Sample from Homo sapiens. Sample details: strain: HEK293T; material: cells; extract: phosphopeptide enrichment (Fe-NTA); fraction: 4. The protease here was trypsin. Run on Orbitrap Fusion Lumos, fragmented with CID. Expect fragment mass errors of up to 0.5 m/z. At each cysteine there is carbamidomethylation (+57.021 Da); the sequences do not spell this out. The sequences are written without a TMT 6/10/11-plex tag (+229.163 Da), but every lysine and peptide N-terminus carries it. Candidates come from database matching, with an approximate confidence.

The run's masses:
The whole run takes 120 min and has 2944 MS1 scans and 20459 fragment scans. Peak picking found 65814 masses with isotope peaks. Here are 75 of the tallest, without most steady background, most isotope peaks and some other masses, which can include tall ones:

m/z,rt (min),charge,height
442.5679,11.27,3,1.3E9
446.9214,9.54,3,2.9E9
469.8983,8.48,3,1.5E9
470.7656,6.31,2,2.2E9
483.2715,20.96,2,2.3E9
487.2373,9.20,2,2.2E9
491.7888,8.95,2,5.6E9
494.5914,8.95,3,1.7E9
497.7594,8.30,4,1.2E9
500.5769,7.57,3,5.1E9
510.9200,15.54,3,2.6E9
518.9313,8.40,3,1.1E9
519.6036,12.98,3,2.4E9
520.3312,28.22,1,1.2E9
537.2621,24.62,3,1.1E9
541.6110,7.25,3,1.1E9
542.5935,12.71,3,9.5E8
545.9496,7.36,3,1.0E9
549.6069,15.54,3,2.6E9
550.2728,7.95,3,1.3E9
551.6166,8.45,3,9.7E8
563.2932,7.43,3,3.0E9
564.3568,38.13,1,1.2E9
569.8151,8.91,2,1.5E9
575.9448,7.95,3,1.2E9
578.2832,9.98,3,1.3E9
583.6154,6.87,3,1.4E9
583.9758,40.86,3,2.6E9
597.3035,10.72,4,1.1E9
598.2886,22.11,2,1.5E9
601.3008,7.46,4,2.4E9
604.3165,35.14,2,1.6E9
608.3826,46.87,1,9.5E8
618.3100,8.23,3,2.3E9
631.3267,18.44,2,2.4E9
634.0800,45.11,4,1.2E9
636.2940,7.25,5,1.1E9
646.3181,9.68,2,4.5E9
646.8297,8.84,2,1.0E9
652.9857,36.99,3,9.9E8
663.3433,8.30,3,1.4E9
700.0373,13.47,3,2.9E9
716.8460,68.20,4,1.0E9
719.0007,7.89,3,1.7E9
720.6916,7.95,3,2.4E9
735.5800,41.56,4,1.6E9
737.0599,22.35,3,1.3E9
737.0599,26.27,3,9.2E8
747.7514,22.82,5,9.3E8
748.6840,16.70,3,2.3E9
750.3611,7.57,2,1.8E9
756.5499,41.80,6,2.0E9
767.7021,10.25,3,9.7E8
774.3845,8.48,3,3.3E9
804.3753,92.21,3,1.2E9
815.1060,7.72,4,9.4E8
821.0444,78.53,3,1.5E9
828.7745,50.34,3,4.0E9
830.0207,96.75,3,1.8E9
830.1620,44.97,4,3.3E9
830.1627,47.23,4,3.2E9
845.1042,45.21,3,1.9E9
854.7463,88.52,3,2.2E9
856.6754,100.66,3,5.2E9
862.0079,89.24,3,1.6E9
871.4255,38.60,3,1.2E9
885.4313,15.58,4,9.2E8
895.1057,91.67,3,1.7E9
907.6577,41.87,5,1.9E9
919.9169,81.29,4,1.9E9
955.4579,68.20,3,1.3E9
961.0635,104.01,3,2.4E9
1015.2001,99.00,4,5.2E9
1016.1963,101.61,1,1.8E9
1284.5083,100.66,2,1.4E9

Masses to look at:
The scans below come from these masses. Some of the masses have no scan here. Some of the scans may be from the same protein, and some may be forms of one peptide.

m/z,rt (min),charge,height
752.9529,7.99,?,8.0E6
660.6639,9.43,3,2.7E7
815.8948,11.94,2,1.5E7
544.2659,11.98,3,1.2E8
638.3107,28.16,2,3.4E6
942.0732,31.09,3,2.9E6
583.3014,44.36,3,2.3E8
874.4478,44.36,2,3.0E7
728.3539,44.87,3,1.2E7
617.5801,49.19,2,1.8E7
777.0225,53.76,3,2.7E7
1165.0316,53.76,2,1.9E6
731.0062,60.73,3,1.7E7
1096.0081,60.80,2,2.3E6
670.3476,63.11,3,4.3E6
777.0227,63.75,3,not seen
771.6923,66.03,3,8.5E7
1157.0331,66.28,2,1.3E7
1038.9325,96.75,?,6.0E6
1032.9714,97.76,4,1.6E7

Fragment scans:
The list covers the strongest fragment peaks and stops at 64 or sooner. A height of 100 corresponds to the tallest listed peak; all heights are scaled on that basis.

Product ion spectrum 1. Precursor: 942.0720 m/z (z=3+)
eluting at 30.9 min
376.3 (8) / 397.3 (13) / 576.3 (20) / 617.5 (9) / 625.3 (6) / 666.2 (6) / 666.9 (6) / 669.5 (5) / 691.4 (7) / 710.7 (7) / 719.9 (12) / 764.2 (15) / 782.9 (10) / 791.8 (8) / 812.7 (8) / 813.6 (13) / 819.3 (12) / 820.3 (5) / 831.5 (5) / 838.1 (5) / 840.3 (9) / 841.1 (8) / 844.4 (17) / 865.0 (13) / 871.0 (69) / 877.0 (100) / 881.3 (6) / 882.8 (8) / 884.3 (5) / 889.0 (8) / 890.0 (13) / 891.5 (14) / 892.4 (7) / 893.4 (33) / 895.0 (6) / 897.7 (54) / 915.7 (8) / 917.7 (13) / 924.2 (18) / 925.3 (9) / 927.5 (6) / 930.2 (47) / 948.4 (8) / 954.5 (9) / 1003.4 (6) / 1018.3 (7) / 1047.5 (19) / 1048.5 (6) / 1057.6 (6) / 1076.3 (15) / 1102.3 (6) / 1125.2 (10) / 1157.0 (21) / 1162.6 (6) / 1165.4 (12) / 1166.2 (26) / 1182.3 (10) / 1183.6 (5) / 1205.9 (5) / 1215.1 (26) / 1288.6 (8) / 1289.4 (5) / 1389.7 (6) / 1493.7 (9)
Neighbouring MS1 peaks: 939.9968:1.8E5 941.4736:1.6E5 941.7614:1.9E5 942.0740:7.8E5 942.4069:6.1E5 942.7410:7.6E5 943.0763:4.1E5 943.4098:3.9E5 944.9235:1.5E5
Annotation:
376.3 → y1
576.3 → y3
691.4 → y4
819.3 → y5
948.4 → y6
1047.5 → y7
1162.6 → y8
812.7 → y12 2+
1166.2 → y19 2+
397.3 → b1
625.3 → b3
927.5 → b6
669.5 → b10 2+
719.9 → b11 2+
1125.2 → b18 2+
1288.6 → y10-H3PO4
1389.7 → y11-H3PO4
764.2 → y12-H3PO4 2+
813.6 → y13-H3PO4 2+
1157.0 → y19-H2O 2+
1102.3 → b9-H3PO4
1182.3 → b9-H2O
710.7 → b11-H2O 2+
782.9 → b13-H3PO4 2+
840.3 → b14-H3PO4 2+
890.0 → b15-H3PO4 2+
954.5 → b16-H3PO4 2+
1018.3 → b17-H3PO4 2+
1076.3 → b18-H3PO4 2+
820.3 → y5 M+1
1048.5 → y7 M+1
1289.4 → y10-H3PO4 M+1
First choice: S[Phospho]PMSTNSSVHTGS[Phospho]DVEQDAEK
Reliability: low, 60%
Runners-up: S[Phospho]PMSTNSSVHT[Phospho]GSDVEQDAEK (very low, 20%); none of these (very low, 20%)
These differ only in where the modification sits.
Protein: MYND-type zinc finger-containing chromatin reader ZMYND8 (ZMYND8, Q9ULU4), if the peptide is right

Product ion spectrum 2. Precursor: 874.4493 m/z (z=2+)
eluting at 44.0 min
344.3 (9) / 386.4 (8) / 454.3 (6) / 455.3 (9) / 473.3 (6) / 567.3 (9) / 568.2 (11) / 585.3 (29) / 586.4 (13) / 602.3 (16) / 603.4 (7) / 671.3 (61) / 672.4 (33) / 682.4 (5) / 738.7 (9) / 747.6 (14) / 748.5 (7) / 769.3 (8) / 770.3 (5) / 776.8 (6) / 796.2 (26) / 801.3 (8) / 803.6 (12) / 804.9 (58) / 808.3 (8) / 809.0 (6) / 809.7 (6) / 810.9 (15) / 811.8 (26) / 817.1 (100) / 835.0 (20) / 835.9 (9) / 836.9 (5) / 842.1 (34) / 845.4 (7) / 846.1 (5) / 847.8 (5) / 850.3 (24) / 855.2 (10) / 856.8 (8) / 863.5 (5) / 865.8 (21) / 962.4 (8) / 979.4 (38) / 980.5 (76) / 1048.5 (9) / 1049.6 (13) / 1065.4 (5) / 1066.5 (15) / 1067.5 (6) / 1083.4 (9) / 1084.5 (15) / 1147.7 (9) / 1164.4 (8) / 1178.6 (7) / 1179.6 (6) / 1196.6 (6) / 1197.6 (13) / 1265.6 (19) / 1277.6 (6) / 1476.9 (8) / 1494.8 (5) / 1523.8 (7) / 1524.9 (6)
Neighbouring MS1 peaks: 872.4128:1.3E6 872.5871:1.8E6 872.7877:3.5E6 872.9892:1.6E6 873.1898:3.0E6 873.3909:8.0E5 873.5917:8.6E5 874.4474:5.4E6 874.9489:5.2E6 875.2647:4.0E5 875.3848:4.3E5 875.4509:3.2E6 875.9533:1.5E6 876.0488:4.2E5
Annotation:
962.4 → y8
386.4 → b1
473.3 → b2
602.3 → b3
1083.4 → b8
1196.6 → b9
454.3 → y4-H3PO4
567.3 → y5-H3PO4
1048.5 → y10-H3PO4
585.3 → b3-NH3
671.3 → b4-H2O
769.3 → b5-NH3
1065.4 → b8-H2O
1066.5 → b8-NH3
1178.6 → b9-H2O
738.7 → b12-H3PO4 2+
1265.6 → a10
455.3 → y3 or b2-H2O
586.4 → b3-NH3 M+1
603.4 → b3 M+1
672.4 → b4-H2O M+1
1067.5 → b8-NH3 M+1
First choice: RSESPPAELPS[Phospho]LR
Reliability: fairly high, 95%
Runners-up: none
Protein: E3 ubiquitin-protein ligase TRIP12 (TRIP12, Q14669)

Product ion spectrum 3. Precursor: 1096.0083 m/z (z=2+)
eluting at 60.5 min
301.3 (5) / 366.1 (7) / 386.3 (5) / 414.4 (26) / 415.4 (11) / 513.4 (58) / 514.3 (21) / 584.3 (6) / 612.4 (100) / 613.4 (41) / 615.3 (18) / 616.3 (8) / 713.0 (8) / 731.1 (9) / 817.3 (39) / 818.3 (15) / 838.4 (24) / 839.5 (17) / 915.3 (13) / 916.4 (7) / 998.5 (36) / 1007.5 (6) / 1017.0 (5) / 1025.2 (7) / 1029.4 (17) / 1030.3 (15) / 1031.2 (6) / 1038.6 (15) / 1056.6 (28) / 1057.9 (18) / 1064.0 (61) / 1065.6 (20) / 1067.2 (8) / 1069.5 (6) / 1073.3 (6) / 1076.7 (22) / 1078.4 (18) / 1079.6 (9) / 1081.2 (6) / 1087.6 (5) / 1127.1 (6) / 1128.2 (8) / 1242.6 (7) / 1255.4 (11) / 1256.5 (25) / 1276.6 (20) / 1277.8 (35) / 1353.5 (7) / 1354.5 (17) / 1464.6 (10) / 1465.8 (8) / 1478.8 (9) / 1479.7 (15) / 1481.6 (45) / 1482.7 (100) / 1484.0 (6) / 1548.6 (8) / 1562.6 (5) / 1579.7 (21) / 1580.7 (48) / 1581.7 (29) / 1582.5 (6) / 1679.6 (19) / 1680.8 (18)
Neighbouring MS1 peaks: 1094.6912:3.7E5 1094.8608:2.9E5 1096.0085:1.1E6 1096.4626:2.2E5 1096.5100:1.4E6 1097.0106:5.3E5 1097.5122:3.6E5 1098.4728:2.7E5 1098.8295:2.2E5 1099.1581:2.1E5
Annotation:
713.0 → y5
915.3 → y7
1256.5 → y10
1353.5 → y11
1482.7 → y12
1579.7 → y13
301.3 → b1
414.4 → b2
513.4 → b3
612.4 → b4
838.4 → b6
1276.6 → b10
1478.8 → b12
615.3 → y5-H3PO4
817.3 → y7-H3PO4
1029.4 → y9-H3PO4
1255.4 → y11-H3PO4
1464.6 → y12-H2O
1481.6 → y13-H3PO4
1562.6 → y13-NH3
1580.7 → y14-H3PO4
1679.6 → y15-H3PO4
386.3 → a2
584.3 → a4
514.3 → b3 M+1
613.4 → b4 M+1
616.3 → y5-H3PO4 M+1
818.3 → y7-H3PO4 M+1
839.5 → b6 M+1
916.4 → y7 M+1
1465.8 → y12-H2O M+1
1581.7 → y14-H3PO4 M+1
First choice: ALVVPEPEPDSDS[Phospho]NQER
Reliability: fairly high, 95%
Runners-up: none
Protein: E3 ubiquitin-protein ligase BRE1A (RNF20, Q5VTR2)

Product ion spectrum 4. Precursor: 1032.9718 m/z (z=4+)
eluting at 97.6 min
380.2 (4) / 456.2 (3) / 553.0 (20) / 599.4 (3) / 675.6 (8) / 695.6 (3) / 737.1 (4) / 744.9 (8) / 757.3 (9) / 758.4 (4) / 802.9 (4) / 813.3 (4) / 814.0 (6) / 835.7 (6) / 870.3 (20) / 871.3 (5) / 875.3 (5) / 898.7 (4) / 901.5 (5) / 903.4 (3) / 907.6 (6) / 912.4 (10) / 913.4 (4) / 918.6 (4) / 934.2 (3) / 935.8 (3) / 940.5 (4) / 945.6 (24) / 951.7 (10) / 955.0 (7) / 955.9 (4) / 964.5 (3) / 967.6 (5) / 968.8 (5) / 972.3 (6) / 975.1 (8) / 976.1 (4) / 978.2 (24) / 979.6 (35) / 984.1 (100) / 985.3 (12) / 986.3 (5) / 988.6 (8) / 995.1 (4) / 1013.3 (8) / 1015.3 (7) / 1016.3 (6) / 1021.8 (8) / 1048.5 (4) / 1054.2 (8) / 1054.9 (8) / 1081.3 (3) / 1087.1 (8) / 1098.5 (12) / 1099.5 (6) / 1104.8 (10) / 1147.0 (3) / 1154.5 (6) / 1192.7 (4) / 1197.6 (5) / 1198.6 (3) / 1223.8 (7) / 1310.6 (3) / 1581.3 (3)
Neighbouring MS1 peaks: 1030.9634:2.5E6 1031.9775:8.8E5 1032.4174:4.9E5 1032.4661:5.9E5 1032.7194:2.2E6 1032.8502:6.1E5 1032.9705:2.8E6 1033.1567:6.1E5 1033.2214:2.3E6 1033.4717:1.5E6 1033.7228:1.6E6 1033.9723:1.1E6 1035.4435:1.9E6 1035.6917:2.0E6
Annotation:
456.2 → y4
757.3 → y7
870.3 → y8
985.3 → y9
1098.5 → y10
1197.6 → y11
599.4 → y11 2+
1310.6 → y12
951.7 → y16 2+
979.6 → y26 3+
380.2 → b3 2+
553.0 → b6 2+
744.9 → b10 2+
955.0 → b14 2+
1104.8 → b17-H2O 2+
1054.2 → b25-H3PO4 3+
978.2 → b23-H3PO4 3+ or b22 3+
758.4 → y7 M+1
871.3 → y8 M+1
986.3 → y9 M+1
1099.5 → y10 M+1
1198.6 → y11 M+1
First choice: GKDETDSPTVHLGLDSDS[Phospho]ES[Phospho]ELVIDLGEDHSGR as its M+1 isotope
Reliability: low, 40%
Runners-up: GKDETDSPTVHLGLDS[Phospho]DS[Phospho]ESELVIDLGEDHSGR as its M+1 isotope (very low, 20%); GKDETDSPTVHLGLDS[Phospho]DSES[Phospho]ELVIDLGEDHSGR as its M+1 isotope (very low, 20%); none of these (very low, 20%)
These differ only in where the modification sits.
Protein: MYND-type zinc finger-containing chromatin reader ZMYND8 (ZMYND8, Q9ULU4)

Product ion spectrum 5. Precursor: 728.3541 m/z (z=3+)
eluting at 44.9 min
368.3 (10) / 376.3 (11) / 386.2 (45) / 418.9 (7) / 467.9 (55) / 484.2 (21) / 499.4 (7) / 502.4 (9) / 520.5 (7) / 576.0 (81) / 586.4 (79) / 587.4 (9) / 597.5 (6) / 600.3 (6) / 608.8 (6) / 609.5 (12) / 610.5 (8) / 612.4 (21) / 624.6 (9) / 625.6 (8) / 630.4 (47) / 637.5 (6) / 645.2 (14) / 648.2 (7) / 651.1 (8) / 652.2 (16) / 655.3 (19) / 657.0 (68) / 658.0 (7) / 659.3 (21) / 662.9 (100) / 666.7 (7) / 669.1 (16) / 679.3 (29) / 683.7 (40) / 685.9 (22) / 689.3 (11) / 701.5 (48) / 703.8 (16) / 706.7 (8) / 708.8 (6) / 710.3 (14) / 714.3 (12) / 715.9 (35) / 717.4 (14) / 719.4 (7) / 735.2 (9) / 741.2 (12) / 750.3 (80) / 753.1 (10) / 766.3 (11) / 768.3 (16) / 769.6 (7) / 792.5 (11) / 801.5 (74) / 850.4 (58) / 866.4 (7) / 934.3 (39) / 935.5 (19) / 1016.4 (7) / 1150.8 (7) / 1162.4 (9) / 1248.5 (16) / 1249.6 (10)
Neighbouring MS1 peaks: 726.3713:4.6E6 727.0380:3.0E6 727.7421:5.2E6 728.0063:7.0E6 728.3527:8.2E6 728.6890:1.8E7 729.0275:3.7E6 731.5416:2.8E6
Annotation:
376.3 → y1
586.4 → y3
866.4 → y5
766.3 → y11 2+
850.4 → y13 2+
934.3 → y14 2+
484.2 → b2
652.2 → b4
659.3 → b10 2+
715.9 → b11 2+
655.3 → y4-H3PO4
768.3 → y5-H3PO4
669.1 → y10-H3PO4 2+
708.8 → y10-H2O 2+
386.2 → b2-H3PO4
1162.4 → b9-H2O
666.7 → b11-H3PO4 2+
706.7 → b11-H2O 2+
750.3 → b12-H3PO4 2+
502.4 → y6 2+ or y12-H3PO4 3+
753.1 → y12-H3PO4 2+ or y4
801.5 → y13-H3PO4 2+ or y12 2+
587.4 → y3 M+1
First choice: SS[Phospho]PAPSENTHIS[Phospho]PLK
Reliability: fairly high, 90%
Runners-up: S[Phospho]SPAPSENTHIS[Phospho]PLK (very low, 10%)
These differ only in where the modification sits.
Protein: Zinc finger protein 40 (HIVEP1, P15822)

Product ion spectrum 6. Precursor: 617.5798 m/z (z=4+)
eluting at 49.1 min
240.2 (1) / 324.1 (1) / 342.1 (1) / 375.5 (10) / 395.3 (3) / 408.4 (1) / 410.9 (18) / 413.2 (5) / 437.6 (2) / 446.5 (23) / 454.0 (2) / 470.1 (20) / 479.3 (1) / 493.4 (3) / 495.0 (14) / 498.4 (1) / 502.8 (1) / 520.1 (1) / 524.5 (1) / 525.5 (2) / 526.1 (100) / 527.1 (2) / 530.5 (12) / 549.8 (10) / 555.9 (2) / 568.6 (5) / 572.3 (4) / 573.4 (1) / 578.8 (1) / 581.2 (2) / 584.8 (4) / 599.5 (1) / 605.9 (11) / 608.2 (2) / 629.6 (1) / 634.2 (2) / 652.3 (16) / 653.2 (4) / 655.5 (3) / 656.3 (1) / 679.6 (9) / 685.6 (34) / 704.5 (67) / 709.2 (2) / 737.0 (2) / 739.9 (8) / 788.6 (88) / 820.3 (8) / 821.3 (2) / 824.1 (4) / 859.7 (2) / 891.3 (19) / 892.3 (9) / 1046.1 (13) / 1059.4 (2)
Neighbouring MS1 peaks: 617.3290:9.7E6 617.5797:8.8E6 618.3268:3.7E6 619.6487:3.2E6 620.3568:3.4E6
Annotation:
584.8 → y8 2+
493.4 → y11 3+
685.6 → b12 2+
820.3 → b14 2+
1046.1 → b18 2+
572.3 → b10-H2O 2+
First choice: VLNPPAPAGDHARLDGLS[Phospho]K as its M+1 isotope
Reliability: low, 40%
Runners-up: VLN[Deamidated]PPAPAGDHARLDGLS[Phospho]K (very low, 15%); none of these (low, 45%)
Either deamidation, or the instrument picked a heavier isotope.
Protein: Zinc finger protein 40 (HIVEP1, P15822), if the peptide is right

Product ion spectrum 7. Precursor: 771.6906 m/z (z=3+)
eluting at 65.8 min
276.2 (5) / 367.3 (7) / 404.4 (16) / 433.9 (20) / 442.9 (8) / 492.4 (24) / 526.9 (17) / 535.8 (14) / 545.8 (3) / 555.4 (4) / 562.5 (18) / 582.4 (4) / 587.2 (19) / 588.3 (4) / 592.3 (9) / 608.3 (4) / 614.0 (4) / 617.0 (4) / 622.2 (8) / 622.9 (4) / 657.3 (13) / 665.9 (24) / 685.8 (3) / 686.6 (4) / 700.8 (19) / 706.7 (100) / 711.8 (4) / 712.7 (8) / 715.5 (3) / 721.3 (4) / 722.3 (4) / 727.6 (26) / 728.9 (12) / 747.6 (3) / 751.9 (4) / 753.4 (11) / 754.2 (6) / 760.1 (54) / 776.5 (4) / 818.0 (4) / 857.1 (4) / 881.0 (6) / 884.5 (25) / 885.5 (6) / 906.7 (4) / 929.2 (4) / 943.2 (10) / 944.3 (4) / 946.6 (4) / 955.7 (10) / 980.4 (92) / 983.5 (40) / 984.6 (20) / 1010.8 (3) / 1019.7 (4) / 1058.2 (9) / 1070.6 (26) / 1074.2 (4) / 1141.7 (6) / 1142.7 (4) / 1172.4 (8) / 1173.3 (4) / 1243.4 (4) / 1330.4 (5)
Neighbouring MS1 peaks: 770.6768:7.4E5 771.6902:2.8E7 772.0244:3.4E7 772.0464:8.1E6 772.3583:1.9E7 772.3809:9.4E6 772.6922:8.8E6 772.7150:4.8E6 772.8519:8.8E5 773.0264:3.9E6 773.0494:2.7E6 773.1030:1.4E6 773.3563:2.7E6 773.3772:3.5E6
Annotation:
276.2 → y2
404.4 → y3
592.3 → y5
776.5 → y7
943.2 → y8
1058.2 → y9
1172.4 → y10
1243.4 → y11
622.2 → y11 2+
1330.4 → y12
665.9 → y12 2+
715.5 → y13 2+
587.2 → b3
884.5 → b6
442.9 → b6 2+
983.5 → b7
492.4 → b7 2+
1070.6 → b8
535.8 → b8 2+
1141.7 → b9
685.8 → b11 2+
818.0 → b13 2+
955.7 → b16 2+
1019.7 → b17 2+
617.0 → y12-H3PO4 2+
929.2 → y18-H3PO4 2+
753.4 → b5-H2O
562.5 → b9-H2O 2+
760.1 → b12-H2O 2+
881.0 → b15-H2O 2+
706.7 → y13-H2O 2+ or y13-NH3 2+
588.3 → b3 M+1
754.2 → b5-H2O M+1
885.5 → b6 M+1
944.3 → y8 M+1
984.6 → b7 M+1
1142.7 → b9 M+1
1173.3 → y10 M+1
First choice: ELDPSLVSANDS[Phospho]PSGMQTR
Reliability: fairly high, 95%
Runners-up: none
Protein: Telomere-associated protein RIF1 (RIF1, Q5UIP0)

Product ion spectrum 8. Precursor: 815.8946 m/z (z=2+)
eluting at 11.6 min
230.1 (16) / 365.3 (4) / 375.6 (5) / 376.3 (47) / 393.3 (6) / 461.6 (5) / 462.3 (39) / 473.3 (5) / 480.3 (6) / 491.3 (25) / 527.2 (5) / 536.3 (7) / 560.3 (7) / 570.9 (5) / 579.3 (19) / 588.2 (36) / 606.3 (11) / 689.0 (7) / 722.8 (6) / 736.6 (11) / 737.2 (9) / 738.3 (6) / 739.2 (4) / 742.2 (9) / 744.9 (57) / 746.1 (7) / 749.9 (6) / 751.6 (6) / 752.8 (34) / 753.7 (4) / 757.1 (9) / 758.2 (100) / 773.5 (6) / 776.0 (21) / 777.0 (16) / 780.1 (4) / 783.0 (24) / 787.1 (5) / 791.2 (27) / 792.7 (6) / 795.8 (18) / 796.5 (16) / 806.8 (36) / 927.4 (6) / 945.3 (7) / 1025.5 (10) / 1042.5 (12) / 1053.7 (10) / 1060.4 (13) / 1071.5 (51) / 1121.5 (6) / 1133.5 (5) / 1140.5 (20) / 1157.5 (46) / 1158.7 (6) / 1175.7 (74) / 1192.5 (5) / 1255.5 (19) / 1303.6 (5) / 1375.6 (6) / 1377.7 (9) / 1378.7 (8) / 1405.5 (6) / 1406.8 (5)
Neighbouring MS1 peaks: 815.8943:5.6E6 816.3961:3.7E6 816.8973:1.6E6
Annotation:
376.3 → y1
491.3 → y2
606.3 → y3
1071.5 → y7
536.3 → y7 2+
393.3 → b1
560.3 → b2
1025.5 → b6
1140.5 → b7
1255.5 → b8
473.3 → y2-H2O
462.3 → b2-H3PO4
927.4 → b6-H3PO4
1042.5 → b7-H3PO4
1157.5 → b8-H3PO4
579.3 → b8-H3PO4 2+
365.3 → a1
806.8 → parent-H2O 2+
1158.7 → b8-H3PO4 M+1
First choice: YS[Phospho]PPRDDDK
Reliability: high, 99%
Runners-up: none
Protein: E3 ubiquitin-protein ligase TRIP12 (TRIP12, Q14669)

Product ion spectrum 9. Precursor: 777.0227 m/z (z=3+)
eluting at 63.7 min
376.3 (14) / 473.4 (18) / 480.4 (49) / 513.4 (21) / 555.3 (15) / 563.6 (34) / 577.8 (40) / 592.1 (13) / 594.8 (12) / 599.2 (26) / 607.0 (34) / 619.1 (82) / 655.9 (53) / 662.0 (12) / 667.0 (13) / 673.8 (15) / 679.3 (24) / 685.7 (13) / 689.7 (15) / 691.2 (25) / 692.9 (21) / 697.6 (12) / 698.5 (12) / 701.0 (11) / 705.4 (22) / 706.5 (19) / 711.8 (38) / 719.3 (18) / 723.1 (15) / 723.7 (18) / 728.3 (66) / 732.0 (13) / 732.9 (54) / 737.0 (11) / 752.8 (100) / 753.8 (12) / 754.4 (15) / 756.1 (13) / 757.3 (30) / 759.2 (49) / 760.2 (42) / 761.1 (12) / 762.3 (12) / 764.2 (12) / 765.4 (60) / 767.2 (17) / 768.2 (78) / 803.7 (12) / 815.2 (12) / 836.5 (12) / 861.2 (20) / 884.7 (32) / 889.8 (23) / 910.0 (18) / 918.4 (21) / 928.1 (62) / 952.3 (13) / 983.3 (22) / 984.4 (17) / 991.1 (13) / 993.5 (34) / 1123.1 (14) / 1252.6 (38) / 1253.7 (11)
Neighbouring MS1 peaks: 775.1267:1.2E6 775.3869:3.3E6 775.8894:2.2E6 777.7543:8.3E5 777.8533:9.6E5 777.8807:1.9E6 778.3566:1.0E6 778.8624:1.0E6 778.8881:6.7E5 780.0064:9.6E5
Annotation:
480.4 → y8 2+
594.8 → y10 2+
673.8 → y12 2+
723.7 → y13 2+
884.7 → b6
889.8 → b15 2+
First choice: ELDPSLVSANDS[Phospho]PSGM[Oxidation]QTR
Reliability: very low, 30%
Runners-up: ELDPSLVSANDSPS[Phospho]GM[Oxidation]QTR (very low, 15%); ELDPSLVSANDSPSGM[Oxidation]QT[Phospho]R (very low, 10%); none of these (low, 45%)
These differ only in where the modification sits.
Protein: Telomere-associated protein RIF1 (RIF1, Q5UIP0), if the peptide is right

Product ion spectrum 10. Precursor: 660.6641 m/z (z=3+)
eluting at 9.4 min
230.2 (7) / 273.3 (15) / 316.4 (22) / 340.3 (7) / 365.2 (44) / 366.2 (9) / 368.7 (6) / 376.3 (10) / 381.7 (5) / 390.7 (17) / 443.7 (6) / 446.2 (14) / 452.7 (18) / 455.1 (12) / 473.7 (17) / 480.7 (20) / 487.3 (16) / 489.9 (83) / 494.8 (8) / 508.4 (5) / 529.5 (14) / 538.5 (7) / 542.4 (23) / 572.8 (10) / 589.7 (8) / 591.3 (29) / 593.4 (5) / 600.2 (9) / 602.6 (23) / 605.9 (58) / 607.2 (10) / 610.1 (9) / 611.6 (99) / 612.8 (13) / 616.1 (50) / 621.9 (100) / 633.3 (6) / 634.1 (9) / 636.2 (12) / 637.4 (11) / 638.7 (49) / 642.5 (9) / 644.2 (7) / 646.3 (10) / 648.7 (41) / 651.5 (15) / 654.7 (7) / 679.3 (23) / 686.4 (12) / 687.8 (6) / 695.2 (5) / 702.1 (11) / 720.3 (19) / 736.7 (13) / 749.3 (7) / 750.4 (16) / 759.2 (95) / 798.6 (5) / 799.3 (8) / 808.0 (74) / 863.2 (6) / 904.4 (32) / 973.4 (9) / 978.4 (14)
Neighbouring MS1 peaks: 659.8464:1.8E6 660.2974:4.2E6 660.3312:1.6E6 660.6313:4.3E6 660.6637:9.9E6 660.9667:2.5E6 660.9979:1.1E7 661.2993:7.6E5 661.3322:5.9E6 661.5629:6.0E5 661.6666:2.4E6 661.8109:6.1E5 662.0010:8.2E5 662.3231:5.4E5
Annotation:
591.3 → y3
720.3 → y4
904.4 → y6
452.7 → y6 2+
651.5 → y9 2+
542.4 → b3
679.3 → b4
340.3 → b4 2+
390.7 → b5 2+
455.1 → b6 2+
695.2 → b10 2+
443.7 → y6-H2O 2+
973.4 → y7-H3PO4
487.3 → y7-H3PO4 2+
446.2 → b6-H2O 2+
489.9 → b7-H3PO4 2+
621.9 → b9-H2O 2+
646.3 → b10-H3PO4 2+
686.4 → b10-H2O 2+
654.7 → parent-H2O 3+
First choice: ALQHTES[Phospho]PSETNK
Reliability: fairly high, 90%
Runners-up: none
Protein: E3 ubiquitin-protein ligase TRIP12 (TRIP12, Q14669)

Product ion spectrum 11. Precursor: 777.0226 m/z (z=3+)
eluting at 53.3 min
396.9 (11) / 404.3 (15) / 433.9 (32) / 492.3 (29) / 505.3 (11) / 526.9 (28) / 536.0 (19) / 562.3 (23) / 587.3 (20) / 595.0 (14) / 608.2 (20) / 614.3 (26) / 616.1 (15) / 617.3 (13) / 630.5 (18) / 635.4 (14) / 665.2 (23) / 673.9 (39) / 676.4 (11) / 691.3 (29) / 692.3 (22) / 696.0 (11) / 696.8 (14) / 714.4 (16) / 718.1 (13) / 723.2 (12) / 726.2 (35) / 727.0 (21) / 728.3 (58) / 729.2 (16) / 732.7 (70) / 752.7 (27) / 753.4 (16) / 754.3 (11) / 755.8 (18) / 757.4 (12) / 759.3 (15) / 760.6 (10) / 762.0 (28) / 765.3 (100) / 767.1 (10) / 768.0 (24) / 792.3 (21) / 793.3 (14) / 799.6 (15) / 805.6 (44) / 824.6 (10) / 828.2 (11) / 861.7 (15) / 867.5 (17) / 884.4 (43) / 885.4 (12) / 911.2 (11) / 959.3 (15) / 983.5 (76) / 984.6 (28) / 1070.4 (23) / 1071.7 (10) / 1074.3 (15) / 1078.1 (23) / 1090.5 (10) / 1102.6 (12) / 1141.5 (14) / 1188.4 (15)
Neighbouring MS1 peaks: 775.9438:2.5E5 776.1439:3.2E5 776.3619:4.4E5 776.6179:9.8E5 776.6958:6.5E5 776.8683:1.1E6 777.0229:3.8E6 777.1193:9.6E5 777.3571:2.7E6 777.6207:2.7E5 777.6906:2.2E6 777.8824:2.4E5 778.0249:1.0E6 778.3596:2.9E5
Compared with scan 7, this peptide measures about 16.00 Da heavier. Recurring here: scan 7's b3, b6, b7, b9 and y3. Shifted by that mass: scan 7's y5 to 608.2, y7 to 792.3, y8 to 959.3, y9 to 1074.3, y10 to 1188.4.
Annotation:
404.3 → y3
608.2 → y5
792.3 → y7
959.3 → y8
1074.3 → y9
1188.4 → y10
673.9 → y12 2+
723.2 → y13 2+
587.3 → b3
884.4 → b6
983.5 → b7
1141.5 → b9
1078.1 → b18 2+
562.3 → b9-H2O 2+
885.4 → b6 M+1
984.6 → b7 M+1
First choice: ELDPSLVSANDS[Phospho]PSGM[Oxidation]QTR
Reliability: fairly high, 85%
Runners-up: ELDPSLVSANDSPS[Phospho]GM[Oxidation]QTR (very low, 10%)
These differ only in where the modification sits.
Protein: Telomere-associated protein RIF1 (RIF1, Q5UIP0)

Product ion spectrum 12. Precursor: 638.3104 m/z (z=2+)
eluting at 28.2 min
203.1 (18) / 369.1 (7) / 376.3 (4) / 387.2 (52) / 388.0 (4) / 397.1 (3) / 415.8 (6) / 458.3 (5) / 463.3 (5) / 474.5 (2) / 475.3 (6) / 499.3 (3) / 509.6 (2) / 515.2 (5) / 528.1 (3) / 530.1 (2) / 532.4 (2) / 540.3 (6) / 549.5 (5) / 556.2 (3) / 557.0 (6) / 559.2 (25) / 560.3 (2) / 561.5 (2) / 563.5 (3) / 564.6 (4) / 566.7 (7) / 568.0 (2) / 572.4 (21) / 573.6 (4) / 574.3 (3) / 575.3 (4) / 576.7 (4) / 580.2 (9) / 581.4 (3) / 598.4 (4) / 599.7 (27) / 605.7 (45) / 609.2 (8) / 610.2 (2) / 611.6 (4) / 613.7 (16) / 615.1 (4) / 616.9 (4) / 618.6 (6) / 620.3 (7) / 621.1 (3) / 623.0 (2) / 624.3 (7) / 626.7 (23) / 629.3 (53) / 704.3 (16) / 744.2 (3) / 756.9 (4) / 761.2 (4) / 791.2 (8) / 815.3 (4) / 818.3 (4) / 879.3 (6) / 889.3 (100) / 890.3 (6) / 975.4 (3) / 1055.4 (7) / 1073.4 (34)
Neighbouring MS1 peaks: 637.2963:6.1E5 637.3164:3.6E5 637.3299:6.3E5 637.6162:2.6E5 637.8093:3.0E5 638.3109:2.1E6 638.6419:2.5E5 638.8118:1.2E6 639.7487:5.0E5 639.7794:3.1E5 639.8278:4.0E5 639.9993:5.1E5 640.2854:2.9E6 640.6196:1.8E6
Annotation:
203.1 → y2
387.2 → y4
458.3 → y5
515.2 → y6
572.4 → y7
397.1 → b1
704.3 → b4
818.3 → b6
889.3 → b7
1073.4 → b9
1055.4 → b9-H2O
629.3 → parent-H2O 2+
388.0 → y4 M+1
573.6 → y7 M+1
890.3 → b7 M+1
First choice: S[Phospho]PPLGGAPSPS
Reliability: high, 99%
Runners-up: none
Protein: INO80 complex subunit E (INO80E, Q8NBZ0)

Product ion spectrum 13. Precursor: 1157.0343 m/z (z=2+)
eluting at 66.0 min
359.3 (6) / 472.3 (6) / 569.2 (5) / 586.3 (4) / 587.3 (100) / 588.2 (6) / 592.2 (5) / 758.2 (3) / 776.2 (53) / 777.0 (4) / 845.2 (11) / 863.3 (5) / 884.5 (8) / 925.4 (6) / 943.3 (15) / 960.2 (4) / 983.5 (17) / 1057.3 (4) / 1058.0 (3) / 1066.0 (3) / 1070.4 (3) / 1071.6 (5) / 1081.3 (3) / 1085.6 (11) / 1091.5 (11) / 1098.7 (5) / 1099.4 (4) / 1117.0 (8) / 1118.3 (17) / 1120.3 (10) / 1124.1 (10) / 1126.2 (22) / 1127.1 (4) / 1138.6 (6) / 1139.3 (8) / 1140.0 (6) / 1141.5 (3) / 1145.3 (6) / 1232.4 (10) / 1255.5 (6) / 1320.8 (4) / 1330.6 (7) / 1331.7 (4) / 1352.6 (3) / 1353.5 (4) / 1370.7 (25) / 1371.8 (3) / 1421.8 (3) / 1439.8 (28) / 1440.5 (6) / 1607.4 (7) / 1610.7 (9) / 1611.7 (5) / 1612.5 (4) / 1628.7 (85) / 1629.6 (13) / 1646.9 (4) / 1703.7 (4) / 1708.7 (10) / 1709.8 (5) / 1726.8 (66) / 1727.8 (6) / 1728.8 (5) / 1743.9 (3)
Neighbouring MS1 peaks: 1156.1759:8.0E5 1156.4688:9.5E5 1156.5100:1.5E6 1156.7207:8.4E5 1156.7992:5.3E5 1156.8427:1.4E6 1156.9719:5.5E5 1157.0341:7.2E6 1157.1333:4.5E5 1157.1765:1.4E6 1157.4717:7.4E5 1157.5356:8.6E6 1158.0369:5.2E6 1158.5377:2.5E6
The same neutral mass as scan 7, in a different charge state and at about the same time. The peaks in common include scan 7's b3, b6, b7, b9, y5, y7, y8 and y12.
Annotation:
592.2 → y5
776.2 → y7
943.3 → y8
1330.6 → y12
1629.6 → y15
1726.8 → y16
359.3 → b1
472.3 → b2
587.3 → b3
884.5 → b6
983.5 → b7
1141.5 → b9
1255.5 → b10
1370.7 → b11
925.4 → y8-H2O
1232.4 → y12-H3PO4
1628.7 → y16-H3PO4
1708.7 → y16-H2O
1743.9 → y17-H3PO4
569.2 → b3-H2O
1352.6 → b11-H2O
1439.8 → b12-H3PO4
1703.7 → b14-H2O
588.2 → b3 M+1
1371.8 → b11 M+1
1727.8 → y16 M+1
First choice: ELDPSLVSANDS[Phospho]PSGMQTR
Reliability: fairly high, 95%
Runners-up: none
Protein: Telomere-associated protein RIF1 (RIF1, Q5UIP0)

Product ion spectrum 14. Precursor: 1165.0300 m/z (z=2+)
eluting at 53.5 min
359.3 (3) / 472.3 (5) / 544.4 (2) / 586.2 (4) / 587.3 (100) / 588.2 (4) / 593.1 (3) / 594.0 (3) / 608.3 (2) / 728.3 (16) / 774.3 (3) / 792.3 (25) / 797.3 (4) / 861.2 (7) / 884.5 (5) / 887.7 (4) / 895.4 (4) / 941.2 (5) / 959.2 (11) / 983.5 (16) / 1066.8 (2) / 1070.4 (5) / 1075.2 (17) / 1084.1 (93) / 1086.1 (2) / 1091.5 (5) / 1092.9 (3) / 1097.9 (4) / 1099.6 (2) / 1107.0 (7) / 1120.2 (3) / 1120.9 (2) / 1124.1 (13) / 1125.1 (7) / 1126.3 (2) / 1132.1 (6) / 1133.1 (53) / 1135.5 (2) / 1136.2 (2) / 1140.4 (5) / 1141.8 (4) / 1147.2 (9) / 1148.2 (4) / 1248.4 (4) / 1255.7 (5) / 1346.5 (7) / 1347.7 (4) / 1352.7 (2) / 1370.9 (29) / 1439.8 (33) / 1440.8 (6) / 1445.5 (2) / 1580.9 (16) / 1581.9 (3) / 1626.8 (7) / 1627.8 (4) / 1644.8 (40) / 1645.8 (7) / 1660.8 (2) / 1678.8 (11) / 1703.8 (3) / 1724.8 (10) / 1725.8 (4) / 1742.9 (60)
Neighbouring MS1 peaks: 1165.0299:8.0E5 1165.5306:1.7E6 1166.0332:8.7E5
Same neutral mass as scan 11, at another charge and at about the same time. Recurring here: that scan's b3, b6, b7, b9, y5, y7 and y8.
Annotation:
608.3 → y5
792.3 → y7
959.2 → y8
1346.5 → y12
1445.5 → y13
1742.9 → y16
359.3 → b1
472.3 → b2
587.3 → b3
884.5 → b6
983.5 → b7
1070.4 → b8
1141.8 → b9
1255.7 → b10
1370.9 → b11
861.2 → y8-H3PO4
941.2 → y8-H2O
1248.4 → y12-H3PO4
1644.8 → y16-H3PO4
1724.8 → y16-H2O
1352.7 → b11-H2O
1439.8 → b12-H3PO4
1703.8 → b14-H2O
588.2 → b3 M+1
1440.8 → b12-H3PO4 M+1
First choice: ELDPSLVSANDS[Phospho]PSGM[Oxidation]QTR
Reliability: fairly high, 85%
Runners-up: ELDPSLVSANDSPS[Phospho]GM[Oxidation]QTR (very low, 10%)
These differ only in where the modification sits.
Protein: Telomere-associated protein RIF1 (RIF1, Q5UIP0)

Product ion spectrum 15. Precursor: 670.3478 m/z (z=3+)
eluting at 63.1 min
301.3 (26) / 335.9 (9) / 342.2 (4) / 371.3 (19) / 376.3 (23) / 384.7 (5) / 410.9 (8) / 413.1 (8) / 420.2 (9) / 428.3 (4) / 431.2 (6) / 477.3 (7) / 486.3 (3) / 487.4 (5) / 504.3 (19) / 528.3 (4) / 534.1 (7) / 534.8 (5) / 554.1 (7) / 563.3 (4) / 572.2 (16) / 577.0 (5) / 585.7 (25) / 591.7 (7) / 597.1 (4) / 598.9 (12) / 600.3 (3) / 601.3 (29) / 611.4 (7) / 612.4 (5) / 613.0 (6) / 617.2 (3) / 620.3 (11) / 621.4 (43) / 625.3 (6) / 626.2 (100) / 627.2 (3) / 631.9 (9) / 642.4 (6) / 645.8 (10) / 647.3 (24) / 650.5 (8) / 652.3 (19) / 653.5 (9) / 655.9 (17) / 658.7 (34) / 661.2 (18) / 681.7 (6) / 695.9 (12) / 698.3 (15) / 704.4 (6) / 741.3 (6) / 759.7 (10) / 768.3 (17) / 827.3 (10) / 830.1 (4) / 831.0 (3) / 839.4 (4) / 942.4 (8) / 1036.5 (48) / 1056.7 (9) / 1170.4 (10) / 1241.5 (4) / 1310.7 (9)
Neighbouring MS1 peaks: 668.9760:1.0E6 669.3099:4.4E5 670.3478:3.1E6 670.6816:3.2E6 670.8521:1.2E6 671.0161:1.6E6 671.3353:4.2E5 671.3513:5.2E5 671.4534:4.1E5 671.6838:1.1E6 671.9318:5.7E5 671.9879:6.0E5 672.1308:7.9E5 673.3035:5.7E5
Annotation:
376.3 → y1
504.3 → y2
601.3 → y3
301.3 → y3 2+
768.3 → y4
384.7 → y4 2+
839.4 → y5
420.2 → y5 2+
477.3 → y6 2+
534.1 → y7 2+
591.7 → y8 2+
698.3 → b4
827.3 → b5
942.4 → b6
1056.7 → b7
1170.4 → b8
585.7 → b8 2+
1241.5 → b9
621.4 → b9 2+
486.3 → y2-H2O
335.9 → y4-H3PO4 2+
741.3 → y5-H3PO4
371.3 → y5-H3PO4 2+
428.3 → y6-H3PO4 2+
647.3 → y9-H2O 2+
577.0 → b8-H2O 2+
1310.7 → b10-H3PO4
655.9 → b10-H3PO4 2+
695.9 → b10-H2O 2+
First choice: ELIIEDNNAS[Phospho]PQK
Reliability: high, 99%
Runners-up: none
Protein: Telomere-associated protein RIF1 (RIF1, Q5UIP0)

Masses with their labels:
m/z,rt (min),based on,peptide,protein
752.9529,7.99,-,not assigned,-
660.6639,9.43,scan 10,ALQHTES[Phospho]PSETNK,TRIP12
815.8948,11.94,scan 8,YS[Phospho]PPRDDDK,TRIP12
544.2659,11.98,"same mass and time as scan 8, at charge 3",YS[Phospho]PPRDDDK,TRIP12
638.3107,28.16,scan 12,S[Phospho]PPLGGAPSPS,INO80E
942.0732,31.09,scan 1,S[Phospho]PMSTNSSVHTGS[Phospho]DVEQDAEK (uncertain),"ZMYND8, if the peptide is right"
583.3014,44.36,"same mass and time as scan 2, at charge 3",RSESPPAELPS[Phospho]LR,TRIP12
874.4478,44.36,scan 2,RSESPPAELPS[Phospho]LR,TRIP12
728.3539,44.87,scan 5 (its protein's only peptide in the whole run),SS[Phospho]PAPSENTHIS[Phospho]PLK (site uncertain),HIVEP1 (rests on one peptide)
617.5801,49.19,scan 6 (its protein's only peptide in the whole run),VLNPPAPAGDHARLDGLS[Phospho]K as its M+1 isotope (only a guess),"HIVEP1, if the peptide is right (rests on one peptide)"
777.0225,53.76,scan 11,ELDPSLVSANDS[Phospho]PSGM[Oxidation]QTR (site uncertain),RIF1
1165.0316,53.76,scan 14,ELDPSLVSANDS[Phospho]PSGM[Oxidation]QTR (site uncertain),RIF1
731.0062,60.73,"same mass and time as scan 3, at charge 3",ALVVPEPEPDSDS[Phospho]NQER,RNF20
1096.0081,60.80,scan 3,ALVVPEPEPDSDS[Phospho]NQER,RNF20
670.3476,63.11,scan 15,ELIIEDNNAS[Phospho]PQK,RIF1
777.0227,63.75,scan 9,ELDPSLVSANDS[Phospho]PSGM[Oxidation]QTR (only a guess),"RIF1, if the peptide is right"
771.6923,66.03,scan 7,ELDPSLVSANDS[Phospho]PSGMQTR,RIF1
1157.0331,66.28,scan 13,ELDPSLVSANDS[Phospho]PSGMQTR,RIF1
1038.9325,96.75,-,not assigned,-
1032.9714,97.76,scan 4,GKDETDSPTVHLGLDSDS[Phospho]ES[Phospho]ELVIDLGEDHSGR as its M+1 isotope (site uncertain),ZMYND8

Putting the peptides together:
- Scans 2, 8 and 10: 3 peptides of E3 ubiquitin-protein ligase TRIP12 (TRIP12, Q14669). These scans cover residues 94-106, 309-321 and 1015-1023 of its 1992 residues.
- Scans 7, 11, 13, 14 and 15: 2 peptides of Telomere-associated protein RIF1 (RIF1, Q5UIP0). These scans cover residues 2135-2147 and 2150-2168 of its 2472 residues. Scan 9 may belong here too.